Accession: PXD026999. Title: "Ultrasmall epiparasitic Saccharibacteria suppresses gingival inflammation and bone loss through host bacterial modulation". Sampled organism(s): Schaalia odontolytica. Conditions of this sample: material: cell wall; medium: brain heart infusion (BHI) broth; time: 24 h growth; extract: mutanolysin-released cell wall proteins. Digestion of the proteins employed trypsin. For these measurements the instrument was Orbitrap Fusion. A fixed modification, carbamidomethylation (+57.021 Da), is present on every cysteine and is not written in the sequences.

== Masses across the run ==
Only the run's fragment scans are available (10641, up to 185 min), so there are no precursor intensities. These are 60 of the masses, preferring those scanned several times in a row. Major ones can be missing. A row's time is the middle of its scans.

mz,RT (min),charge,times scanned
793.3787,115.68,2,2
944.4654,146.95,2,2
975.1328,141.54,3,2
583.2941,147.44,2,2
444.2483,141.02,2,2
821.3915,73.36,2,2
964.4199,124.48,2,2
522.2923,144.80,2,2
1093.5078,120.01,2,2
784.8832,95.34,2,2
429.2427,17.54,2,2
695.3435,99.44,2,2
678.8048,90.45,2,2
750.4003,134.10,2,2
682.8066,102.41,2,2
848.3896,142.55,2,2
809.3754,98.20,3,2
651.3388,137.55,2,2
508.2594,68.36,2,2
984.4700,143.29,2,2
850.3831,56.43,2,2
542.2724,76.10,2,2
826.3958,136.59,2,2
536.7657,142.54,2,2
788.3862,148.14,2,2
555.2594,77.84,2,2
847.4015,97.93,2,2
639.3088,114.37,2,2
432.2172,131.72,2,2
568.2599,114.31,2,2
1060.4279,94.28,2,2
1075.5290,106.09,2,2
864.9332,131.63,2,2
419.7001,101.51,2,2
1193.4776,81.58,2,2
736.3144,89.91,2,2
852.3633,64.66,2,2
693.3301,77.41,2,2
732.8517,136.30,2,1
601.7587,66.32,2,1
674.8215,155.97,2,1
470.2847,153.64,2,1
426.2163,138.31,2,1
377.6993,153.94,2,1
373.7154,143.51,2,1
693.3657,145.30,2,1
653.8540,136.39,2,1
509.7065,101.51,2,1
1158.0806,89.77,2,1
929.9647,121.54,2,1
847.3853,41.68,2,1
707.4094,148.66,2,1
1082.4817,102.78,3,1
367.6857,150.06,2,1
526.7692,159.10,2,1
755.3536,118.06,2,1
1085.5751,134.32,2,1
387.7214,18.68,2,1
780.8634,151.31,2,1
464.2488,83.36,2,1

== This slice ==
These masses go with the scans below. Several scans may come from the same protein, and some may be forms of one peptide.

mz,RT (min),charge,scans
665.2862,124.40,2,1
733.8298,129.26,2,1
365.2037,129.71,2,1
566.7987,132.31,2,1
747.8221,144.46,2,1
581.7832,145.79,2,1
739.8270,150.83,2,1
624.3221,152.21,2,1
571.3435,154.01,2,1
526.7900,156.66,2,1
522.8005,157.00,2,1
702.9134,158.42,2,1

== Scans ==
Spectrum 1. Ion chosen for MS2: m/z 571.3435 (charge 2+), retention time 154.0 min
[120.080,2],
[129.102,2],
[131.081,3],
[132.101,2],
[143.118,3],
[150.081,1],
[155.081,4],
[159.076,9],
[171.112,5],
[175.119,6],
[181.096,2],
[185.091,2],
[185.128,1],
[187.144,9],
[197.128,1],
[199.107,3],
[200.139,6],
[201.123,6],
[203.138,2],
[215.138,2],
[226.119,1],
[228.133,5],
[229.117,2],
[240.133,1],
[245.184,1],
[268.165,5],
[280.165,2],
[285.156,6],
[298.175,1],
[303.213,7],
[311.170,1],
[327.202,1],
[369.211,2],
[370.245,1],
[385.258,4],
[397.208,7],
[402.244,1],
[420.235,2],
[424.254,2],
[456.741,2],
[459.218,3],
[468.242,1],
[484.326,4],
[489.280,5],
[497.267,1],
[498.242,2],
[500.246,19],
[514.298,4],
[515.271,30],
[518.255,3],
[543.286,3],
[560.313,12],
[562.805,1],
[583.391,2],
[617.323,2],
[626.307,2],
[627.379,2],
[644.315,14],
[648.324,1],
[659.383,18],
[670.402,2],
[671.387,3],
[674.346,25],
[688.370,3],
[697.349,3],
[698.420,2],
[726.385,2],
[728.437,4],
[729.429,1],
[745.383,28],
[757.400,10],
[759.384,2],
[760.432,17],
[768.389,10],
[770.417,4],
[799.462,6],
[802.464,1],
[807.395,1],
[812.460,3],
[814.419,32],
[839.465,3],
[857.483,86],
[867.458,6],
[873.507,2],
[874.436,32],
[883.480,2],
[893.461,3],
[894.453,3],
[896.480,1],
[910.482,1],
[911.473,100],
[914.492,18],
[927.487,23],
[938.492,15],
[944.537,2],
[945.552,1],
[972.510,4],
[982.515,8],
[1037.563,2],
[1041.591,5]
Fragment assignments:
175.12 → y1 +R
402.24 → y3 +VQ
489.28 → y4 +S
560.31 → y5 +A
659.38 → y6 +V
760.43 → y7 +T
857.48 → y8 +P
514.30 → y10++ +GI
171.11 → b2 +LG
543.29 → y5-NH3
839.47 → y8-H2O
420.24 → y8-H2O++
143.12 → a2
268.17 → internal GIP
280.17 → internal PTV-H2O
298.18 → internal PTV
369.21 → internal GIPT
Match: LGIPTVASVQR with an M+1 precursor [99%]
Protein: TrkA family potassium uptake protein (FOC40_05425, A0A857A629)

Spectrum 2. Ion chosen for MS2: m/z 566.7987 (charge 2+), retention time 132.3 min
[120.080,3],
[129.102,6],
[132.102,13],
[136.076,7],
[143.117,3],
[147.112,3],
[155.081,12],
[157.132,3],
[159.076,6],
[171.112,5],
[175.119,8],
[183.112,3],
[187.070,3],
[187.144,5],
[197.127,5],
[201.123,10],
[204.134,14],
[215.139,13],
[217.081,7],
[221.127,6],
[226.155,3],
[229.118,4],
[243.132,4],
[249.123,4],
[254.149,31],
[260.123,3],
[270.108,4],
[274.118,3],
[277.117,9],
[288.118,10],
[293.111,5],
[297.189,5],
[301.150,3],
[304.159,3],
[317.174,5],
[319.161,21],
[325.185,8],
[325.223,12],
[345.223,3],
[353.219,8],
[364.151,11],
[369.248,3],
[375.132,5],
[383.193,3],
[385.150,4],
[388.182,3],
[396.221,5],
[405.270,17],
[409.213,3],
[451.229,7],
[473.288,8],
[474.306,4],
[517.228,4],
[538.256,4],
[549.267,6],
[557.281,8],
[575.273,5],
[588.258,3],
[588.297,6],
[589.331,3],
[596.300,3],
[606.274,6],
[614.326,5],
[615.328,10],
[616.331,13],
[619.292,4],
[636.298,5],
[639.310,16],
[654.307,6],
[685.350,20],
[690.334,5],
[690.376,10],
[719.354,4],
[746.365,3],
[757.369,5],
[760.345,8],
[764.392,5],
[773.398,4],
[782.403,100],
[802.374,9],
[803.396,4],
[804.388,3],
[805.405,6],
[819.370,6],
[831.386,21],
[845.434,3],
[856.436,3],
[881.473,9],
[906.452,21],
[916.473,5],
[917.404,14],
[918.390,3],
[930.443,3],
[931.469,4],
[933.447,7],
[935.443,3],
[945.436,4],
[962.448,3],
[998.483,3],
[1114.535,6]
Fragment assignments:
132.10 → y1 +L
243.13 → b2 +EI
606.27 → b5 +YEA
760.35 → b7 +PG
831.39 → b8 +A
930.44 → b9 +V
388.18 → b3-H2O
517.23 → b4-H2O
588.26 → b5-H2O
215.14 → a2
136.08 → imm. Y
Match: EIYEAPGAVAL [75%]
Protein: Argininosuccinate synthase (argG, A0A0V8RT61), if the peptide is right

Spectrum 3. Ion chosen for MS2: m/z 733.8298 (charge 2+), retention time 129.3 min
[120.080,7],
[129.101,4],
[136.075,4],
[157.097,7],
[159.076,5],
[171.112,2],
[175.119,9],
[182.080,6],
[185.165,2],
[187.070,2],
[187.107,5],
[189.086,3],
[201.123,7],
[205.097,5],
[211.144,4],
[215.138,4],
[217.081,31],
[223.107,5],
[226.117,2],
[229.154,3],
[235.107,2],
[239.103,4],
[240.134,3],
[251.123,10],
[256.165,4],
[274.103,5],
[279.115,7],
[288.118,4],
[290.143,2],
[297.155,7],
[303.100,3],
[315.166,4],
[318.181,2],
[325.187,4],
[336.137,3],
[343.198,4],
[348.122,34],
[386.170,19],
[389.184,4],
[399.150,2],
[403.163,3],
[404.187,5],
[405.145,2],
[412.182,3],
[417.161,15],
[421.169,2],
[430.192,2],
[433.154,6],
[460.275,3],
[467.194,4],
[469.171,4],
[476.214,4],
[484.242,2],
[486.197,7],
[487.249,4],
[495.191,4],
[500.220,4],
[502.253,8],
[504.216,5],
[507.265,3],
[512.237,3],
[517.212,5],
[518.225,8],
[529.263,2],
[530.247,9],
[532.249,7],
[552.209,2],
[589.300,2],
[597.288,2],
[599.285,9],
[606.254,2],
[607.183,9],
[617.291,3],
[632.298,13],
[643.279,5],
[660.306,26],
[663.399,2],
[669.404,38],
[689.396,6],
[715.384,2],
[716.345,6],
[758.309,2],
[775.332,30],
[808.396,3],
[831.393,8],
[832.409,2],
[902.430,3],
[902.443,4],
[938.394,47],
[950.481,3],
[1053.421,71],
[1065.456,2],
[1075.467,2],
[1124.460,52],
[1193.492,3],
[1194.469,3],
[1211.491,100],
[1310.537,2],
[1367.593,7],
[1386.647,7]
Fragment assignments:
175.12 → y1 +R
290.14 → y2 +D
404.19 → y3 +N
532.25 → y4 +Q
660.31 → y5 +Q
775.33 → y6 +D
938.39 → y7 +Y
1053.42 → y8 +D
1124.46 → y9 +A
1211.49 → y10 +S
606.25 → y10++
1367.59 → y12 +GV
157.10 → b2 +VG
256.17 → b3 +V
343.20 → b4 +S
529.26 → b6 +AD
643.28 → y5-NH3
758.31 → y6-NH3
1193.49 → y10-H2O
1194.47 → y10-NH3
325.19 → b4-H2O
129.10 → a2
159.08 → internal SA
187.07 → internal AD
187.11 → internal VS
274.10 → internal SAD
315.17 → internal GVSA
486.20 → internal DQQN
136.08 → imm. Y
Match: VGVSADYDQQNDR [99%]
Protein: Osmotically inducible protein OsmC (APY09_09940, A0A0V8RQ94)

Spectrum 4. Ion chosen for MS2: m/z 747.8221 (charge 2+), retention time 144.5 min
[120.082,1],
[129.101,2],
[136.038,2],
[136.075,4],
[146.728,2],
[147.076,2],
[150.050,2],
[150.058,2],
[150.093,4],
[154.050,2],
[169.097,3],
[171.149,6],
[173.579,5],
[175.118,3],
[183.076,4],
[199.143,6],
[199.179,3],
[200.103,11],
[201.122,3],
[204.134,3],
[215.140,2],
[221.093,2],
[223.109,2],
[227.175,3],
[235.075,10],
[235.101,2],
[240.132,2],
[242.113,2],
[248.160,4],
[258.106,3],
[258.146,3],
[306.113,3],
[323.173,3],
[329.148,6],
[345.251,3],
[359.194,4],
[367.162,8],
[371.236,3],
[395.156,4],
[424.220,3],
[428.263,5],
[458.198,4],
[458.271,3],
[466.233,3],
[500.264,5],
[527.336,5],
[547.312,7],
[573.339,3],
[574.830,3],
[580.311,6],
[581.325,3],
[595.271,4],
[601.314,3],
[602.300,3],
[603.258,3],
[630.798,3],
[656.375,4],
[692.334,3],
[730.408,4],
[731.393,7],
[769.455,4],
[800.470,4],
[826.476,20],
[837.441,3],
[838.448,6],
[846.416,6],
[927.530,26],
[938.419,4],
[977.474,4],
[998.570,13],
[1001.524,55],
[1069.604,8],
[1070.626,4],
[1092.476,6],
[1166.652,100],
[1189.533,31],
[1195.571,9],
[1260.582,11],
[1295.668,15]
Fragment assignments:
175.12 → y1 +R
371.24 → y3 +PV
458.27 → y4 +S
731.39 → y6 +CI
846.42 → y7 +D
1092.48 → y9 +DM
1189.53 → y10 +P
595.27 → y10++
1260.58 → y11 +A
630.80 → y11++
235.08 → b2 +SM(+15.99)
306.11 → b3 +A
242.11 → b3-CH4SO
Match: SM(+15.99)APDMDCISPVR [99%]
Protein: Argininosuccinate synthase (argG, A0A0V8RT61)

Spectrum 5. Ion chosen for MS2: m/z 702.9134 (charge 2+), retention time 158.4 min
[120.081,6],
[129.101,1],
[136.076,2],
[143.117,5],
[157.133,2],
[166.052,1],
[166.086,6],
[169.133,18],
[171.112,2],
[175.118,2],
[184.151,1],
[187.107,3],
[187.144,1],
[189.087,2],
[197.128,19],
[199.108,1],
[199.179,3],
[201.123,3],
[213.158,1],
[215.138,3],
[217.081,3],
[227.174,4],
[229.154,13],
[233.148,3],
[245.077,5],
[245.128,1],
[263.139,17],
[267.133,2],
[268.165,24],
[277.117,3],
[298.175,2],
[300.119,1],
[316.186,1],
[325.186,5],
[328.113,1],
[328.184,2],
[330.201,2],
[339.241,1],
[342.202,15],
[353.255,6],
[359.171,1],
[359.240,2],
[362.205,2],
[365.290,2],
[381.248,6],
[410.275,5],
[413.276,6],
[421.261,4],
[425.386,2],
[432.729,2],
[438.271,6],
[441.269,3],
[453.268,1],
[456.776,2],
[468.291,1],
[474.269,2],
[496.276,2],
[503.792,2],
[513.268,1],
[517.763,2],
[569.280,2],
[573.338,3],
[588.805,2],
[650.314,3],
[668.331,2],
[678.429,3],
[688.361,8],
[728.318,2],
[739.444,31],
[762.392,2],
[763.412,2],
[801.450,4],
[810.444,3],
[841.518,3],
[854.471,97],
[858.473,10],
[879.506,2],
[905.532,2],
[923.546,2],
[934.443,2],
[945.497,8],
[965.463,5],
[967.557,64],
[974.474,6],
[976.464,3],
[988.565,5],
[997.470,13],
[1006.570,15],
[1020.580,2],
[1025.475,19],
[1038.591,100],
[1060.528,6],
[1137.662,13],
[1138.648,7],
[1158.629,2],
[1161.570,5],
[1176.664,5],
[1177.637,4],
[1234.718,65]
Fragment assignments:
229.15 → y2 +PL
330.20 → y3 +T
739.44 → y7
854.47 → y8 +D
967.56 → y9 +I
1038.59 → y10 +A
1137.66 → y11 +V
1234.72 → y12 +P
171.11 → b2 +GI
268.17 → b3 +P
438.27 → b5 +VA
879.51 → b9
1176.66 → b12 +PVT
1020.58 → y10-H2O
143.12 → a2
410.28 → a5
169.13 → internal PV-CO
197.13 → internal PV
199.11 → internal TP
201.12 → internal VT
298.18 → internal PVT
381.25 → internal IPVA
496.28 → internal PVAID
Match: GIPVAIDGRPVTPL [99%]
Protein: Argininosuccinate synthase (argG, A0A0V8RT61)

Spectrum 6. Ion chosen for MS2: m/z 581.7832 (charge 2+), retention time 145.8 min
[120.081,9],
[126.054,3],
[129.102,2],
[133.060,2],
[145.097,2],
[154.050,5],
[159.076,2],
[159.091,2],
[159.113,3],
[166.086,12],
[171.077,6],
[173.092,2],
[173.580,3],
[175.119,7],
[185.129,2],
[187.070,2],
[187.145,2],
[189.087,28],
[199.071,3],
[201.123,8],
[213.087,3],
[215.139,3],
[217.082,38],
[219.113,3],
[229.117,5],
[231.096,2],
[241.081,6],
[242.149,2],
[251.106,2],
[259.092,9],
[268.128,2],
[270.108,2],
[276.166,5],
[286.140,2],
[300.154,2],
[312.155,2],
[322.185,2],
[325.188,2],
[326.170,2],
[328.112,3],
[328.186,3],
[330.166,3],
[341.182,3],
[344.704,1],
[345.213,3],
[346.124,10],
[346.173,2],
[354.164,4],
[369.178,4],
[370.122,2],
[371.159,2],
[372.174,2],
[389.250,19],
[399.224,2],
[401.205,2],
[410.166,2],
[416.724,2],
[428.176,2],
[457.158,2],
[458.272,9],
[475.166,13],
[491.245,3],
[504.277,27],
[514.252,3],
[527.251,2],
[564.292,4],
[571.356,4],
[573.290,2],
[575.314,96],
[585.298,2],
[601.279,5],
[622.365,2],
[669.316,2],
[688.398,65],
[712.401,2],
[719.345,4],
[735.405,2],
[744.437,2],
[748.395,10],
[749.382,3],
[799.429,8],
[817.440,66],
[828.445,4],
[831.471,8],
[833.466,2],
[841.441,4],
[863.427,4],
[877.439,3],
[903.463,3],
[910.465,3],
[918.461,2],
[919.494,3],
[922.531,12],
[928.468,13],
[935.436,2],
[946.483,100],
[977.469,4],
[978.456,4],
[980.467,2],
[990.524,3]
Fragment assignments:
175.12 → y1 +R
276.17 → y2 +T
389.25 → y3 +L
504.28 → y4 +D
575.31 → y5 +A
688.40 → y6 +I
344.70 → y6++
817.44 → y7 +E
946.48 → y8 +E
217.08 → b2 +SE
346.12 → b3 +E
475.17 → b4 +E
799.43 → y7-H2O
928.47 → y8-H2O
199.07 → b2-H2O
328.11 → b3-H2O
457.16 → b4-H2O
189.09 → a2
159.08 → internal AD-CO
185.13 → internal IA
187.07 → internal AD
187.15 → internal LT-CO
201.12 → internal DL-CO
215.14 → internal LT
229.12 → internal DL
231.10 → internal EE-CO
241.08 → internal EE-H2O
259.09 → internal EE
300.15 → internal IAD
312.16 → internal DLT-H2O
330.17 → internal DLT
354.16 → internal EEI-H2O
372.17 → internal EEI
401.21 → internal ADLT
Match: SEEEIADLTR [99%]
Protein: Osmotically inducible protein OsmC (APY09_09940, A0A0V8RQ94)

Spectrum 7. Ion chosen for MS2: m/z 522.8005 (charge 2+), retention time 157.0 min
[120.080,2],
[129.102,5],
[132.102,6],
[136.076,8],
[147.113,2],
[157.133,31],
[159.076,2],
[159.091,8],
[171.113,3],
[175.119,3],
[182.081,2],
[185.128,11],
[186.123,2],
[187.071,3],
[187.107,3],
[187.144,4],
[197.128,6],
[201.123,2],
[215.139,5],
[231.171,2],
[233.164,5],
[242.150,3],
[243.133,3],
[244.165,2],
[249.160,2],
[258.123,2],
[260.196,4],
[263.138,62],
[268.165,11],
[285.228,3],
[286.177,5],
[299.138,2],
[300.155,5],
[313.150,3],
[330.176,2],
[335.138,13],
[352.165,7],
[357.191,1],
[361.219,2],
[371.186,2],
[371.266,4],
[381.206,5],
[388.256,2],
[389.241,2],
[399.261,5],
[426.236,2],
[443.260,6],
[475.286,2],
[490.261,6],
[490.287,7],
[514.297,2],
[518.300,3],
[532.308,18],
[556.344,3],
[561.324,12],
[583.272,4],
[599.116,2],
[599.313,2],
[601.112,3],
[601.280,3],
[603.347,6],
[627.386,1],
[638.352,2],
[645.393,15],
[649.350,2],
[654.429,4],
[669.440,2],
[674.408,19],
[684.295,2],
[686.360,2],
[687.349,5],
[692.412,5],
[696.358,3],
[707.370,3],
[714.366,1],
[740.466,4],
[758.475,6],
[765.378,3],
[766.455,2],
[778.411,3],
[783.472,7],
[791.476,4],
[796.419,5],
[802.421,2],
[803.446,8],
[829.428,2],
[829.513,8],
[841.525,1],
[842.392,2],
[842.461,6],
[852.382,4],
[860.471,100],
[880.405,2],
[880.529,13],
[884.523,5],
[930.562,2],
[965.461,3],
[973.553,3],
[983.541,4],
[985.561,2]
Fragment assignments:
147.11 → y1 +K
260.20 → y2 +L
389.24 → y3 +E
490.29 → y4 +T
561.32 → y5 +A
674.41 → y6 +L
803.45 → y7 +E
860.47 → y8 +G
973.55 → y9 +L
185.13 → b2 +AL
242.15 → b3 +G
129.10 → y1-H2O
842.46 → y8-H2O
638.35 → b7-H2O
157.13 → a2
268.17 → internal LAT-H2O
286.18 → internal LAT
300.16 → internal LGE
Match: ALGELATELK [99%]
Protein: Tryptophan synthase alpha chain (trpA, A0A857A9U9)

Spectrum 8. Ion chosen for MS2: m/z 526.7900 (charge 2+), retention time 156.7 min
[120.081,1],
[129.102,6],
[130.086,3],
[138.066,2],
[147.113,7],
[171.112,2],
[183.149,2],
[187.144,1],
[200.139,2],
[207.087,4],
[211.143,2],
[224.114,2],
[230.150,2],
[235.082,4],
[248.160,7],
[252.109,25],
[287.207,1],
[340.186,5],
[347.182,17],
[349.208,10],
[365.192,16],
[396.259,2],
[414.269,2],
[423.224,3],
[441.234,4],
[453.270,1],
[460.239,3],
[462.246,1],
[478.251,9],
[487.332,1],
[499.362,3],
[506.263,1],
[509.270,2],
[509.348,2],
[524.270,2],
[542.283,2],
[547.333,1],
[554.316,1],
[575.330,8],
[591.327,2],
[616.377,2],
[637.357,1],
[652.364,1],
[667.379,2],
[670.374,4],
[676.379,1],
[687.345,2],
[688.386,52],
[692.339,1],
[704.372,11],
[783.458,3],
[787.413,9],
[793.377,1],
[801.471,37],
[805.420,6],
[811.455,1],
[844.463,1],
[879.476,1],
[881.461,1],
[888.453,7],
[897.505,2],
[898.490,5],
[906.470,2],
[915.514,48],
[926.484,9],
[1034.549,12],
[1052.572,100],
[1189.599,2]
Fragment assignments:
147.11 → y1 +K
248.16 → y2 +T
349.21 → y3 +T
478.25 → y4 +E
688.39 → y6 +PI
801.47 → y7 +L
915.51 → y8 +N
252.11 → b2 +HN
365.19 → b3 +L
462.25 → b4 +P
575.33 → b5 +I
704.37 → b6 +E
805.42 → b7 +T
906.47 → b8 +T
129.10 → y1-H2O
130.09 → y1-NH3
230.15 → y2-H2O
460.24 → y4-H2O
670.37 → y6-H2O
783.46 → y7-H2O
897.51 → y8-H2O
898.49 → y8-NH3
235.08 → b2-NH3
347.18 → b3-H2O
687.35 → b6-NH3
787.41 → b7-H2O
888.45 → b8-H2O
224.11 → a2
547.33 → a5
676.38 → a6
1052.57 → parent
183.15 → internal LP-CO
211.14 → internal LP
340.19 → internal PIE
441.23 → internal PIET
453.27 → internal LPIE
542.28 → internal PIETT
Match: HNLPIETTK [99%]
Protein: Argininosuccinate synthase (argG, A0A0V8RT61)

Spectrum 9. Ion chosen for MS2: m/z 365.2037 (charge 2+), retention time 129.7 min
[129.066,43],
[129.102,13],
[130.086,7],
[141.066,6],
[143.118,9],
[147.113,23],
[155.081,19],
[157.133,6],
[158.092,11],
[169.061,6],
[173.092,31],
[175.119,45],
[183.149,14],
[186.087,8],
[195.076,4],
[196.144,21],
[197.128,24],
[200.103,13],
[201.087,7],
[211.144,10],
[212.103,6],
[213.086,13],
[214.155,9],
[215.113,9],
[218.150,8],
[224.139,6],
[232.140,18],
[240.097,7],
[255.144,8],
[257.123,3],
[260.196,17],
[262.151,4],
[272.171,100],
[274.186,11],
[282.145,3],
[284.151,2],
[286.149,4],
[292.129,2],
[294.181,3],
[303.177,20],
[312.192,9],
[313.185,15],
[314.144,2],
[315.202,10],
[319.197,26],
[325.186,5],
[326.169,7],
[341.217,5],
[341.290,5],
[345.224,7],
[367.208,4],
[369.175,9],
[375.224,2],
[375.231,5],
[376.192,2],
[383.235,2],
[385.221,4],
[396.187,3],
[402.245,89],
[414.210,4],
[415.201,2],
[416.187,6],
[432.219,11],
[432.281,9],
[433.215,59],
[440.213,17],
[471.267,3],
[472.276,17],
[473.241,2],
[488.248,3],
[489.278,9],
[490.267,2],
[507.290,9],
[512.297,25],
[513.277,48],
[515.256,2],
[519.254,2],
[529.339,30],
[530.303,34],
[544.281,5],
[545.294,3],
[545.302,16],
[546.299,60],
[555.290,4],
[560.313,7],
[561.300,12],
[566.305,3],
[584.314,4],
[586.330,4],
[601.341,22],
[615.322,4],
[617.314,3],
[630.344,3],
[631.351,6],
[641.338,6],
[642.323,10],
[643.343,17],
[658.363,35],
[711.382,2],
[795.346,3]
Fragment assignments:
175.12 → y1 +R
232.14 → y2 +G
345.22 → y3 +I
402.25 → y4 +G
530.30 → y5 +Q
601.34 → y6 +A
658.36 → y7 +G
129.07 → b2 +AG
200.10 → b3 +A
555.29 → b7
158.09 → y1-NH3
215.11 → y2-NH3
385.22 → y4-NH3
513.28 → y5-NH3
584.31 → y6-NH3
641.34 → y7-NH3
257.12 → internal GAQ
314.14 → internal GAQG
Match: AGAQGIGR [99%]
Protein: Argininosuccinate synthase (argG, A0A0V8RT61)

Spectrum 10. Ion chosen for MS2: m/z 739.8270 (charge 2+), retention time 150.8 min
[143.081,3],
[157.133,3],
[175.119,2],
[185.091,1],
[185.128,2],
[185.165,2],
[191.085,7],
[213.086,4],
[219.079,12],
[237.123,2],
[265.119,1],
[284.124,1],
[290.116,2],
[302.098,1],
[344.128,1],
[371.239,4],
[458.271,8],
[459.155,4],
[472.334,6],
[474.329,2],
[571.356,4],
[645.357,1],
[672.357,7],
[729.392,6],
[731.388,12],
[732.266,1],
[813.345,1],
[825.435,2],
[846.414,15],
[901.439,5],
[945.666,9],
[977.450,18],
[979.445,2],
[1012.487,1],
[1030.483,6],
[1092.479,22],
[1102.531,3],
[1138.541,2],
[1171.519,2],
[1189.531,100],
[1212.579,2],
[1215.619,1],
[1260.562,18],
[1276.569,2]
Against scan 4, this peptide measures about 15.99 Da lighter. The peaks in common include scan 4's y1, y3, y4, y6, y7, y9, y10 and y11. Shifted by that mass: scan 4's b2 to 219.08, b3 to 290.12.
Fragment assignments:
175.12 → y1 +R
371.24 → y3 +PV
458.27 → y4 +S
571.36 → y5 +I
731.39 → y6 +C
846.41 → y7 +D
977.45 → y8 +M
1092.48 → y9 +D
1189.53 → y10 +P
1260.56 → y11 +A
219.08 → b2 +SM
290.12 → b3 +A
1171.52 → y10-H2O
191.09 → a2
185.09 → internal SP
213.09 → internal PD
284.12 → internal APD
344.13 → internal PDM
459.16 → internal PDMD
732.27 → internal PDMDCI
Match: SMAPDMDCISPVR [99%]
Protein: Argininosuccinate synthase (argG, A0A0V8RT61)

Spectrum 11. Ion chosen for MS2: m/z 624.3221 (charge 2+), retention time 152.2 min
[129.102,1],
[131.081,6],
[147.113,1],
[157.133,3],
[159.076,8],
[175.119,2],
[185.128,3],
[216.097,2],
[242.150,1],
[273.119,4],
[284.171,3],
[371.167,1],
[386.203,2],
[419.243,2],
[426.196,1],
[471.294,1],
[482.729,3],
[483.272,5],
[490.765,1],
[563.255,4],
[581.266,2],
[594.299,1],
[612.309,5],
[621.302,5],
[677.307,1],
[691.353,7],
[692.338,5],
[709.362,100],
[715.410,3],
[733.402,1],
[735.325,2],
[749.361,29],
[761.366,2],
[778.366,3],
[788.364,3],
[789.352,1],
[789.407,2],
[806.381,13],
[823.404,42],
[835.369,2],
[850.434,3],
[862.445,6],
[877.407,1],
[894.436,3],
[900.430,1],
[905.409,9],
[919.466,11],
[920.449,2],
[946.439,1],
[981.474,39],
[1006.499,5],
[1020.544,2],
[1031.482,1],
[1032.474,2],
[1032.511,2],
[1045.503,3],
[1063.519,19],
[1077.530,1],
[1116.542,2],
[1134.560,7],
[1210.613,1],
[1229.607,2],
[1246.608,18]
Fragment assignments:
175.12 → y1 +R
419.24 → y3 +ML
621.30 → y5 +SD
692.34 → y6 +A
749.36 → y7 +G
862.45 → y8 +L
919.47 → y9 +G
1006.50 → y10 +S
1063.52 → y11 +G
1134.56 → y12 +A
185.13 → b2 +LA
242.15 → b3 +G
386.20 → b5 +SG
1045.50 → y11-H2O
1116.54 → y12-H2O
157.13 → a2
216.10 → internal AGS
273.12 → internal AGSG
Match: LAGSGLGASDMLR [99%]
Protein: Holliday junction branch migration complex subunit RuvA (ruvA, A0A857A9R5)

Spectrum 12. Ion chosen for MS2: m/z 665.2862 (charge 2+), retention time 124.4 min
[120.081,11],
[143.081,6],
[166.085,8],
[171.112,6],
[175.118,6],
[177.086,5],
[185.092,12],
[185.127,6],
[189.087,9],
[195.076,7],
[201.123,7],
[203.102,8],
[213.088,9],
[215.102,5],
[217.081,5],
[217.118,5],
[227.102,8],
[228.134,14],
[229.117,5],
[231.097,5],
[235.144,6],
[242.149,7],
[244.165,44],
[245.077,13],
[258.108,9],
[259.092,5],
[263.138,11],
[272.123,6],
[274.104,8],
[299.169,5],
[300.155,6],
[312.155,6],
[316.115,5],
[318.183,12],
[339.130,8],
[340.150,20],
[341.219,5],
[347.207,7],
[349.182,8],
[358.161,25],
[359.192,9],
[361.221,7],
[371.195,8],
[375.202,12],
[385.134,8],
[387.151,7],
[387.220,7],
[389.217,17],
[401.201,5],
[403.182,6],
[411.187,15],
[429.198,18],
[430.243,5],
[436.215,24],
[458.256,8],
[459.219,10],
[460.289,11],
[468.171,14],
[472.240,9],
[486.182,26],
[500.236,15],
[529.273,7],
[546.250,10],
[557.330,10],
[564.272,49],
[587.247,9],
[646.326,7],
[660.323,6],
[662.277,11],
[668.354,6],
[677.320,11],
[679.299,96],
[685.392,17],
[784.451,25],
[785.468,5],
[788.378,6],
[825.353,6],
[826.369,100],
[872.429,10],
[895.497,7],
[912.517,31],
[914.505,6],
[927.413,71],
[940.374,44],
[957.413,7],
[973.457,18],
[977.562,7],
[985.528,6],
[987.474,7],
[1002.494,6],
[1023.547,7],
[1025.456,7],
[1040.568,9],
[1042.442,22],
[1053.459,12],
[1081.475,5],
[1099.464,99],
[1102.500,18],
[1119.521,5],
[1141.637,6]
Fragment assignments:
175.12 → y1 +R
349.18 → y3 +SS
436.22 → y4 +S
564.27 → y5 +Q
679.30 → y6 +D
340.15 → y6++
826.37 → y7 +F
927.41 → y8 +T
1042.44 → y9 +D
1099.46 → y10 +G
231.10 → b2 +ET
662.28 → y6-NH3
213.09 → b2-H2O
385.13 → b4-H2O
486.18 → b5-H2O
203.10 → a2
189.09 → internal DT-CO
217.08 → internal DT
274.10 → internal TGD
120.08 → imm. F
Match: ETGDTFDQSSSR [90%]
Protein: Argininosuccinate synthase (argG, A0A0V8RT61)

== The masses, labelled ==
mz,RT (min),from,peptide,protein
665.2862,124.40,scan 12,ETGDTFDQSSSR,argG
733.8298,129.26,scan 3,VGVSADYDQQNDR,Osmotically inducible protein OsmC (A0A0V8RQ94)
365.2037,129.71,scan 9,AGAQGIGR,argG
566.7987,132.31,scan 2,EIYEAPGAVAL (uncertain),"argG, if the peptide is right"
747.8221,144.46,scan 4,SM(+15.99)APDMDCISPVR,argG
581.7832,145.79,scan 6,SEEEIADLTR,Osmotically inducible protein OsmC (A0A0V8RQ94)
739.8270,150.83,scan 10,SMAPDMDCISPVR,argG
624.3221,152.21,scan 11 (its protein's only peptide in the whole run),LAGSGLGASDMLR,ruvA (rests on one peptide)
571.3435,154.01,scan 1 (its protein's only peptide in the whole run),LGIPTVASVQR with an M+1 precursor,TrkA family potassium uptake protein (A0A857A629) (rests on one peptide)
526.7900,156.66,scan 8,HNLPIETTK,argG
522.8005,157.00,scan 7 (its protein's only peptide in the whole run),ALGELATELK,trpA (rests on one peptide)
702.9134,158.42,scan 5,GIPVAIDGRPVTPL,argG

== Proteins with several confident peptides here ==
- Scans 3 and 6: 2 peptides of Osmotically inducible protein OsmC (APY09_09940, A0A0V8RQ94). These scans cover residues 71-83 and 99-108 of its 141 residues.
- Scans 4, 5, 8, 9, 10 and 12: 5 peptides of Argininosuccinate synthase (argG, A0A0V8RT61). These scans cover residues 136-148, 164-172, 226-239, 249-256 and 369-380 of its 406 residues. Scan 2 may belong here too.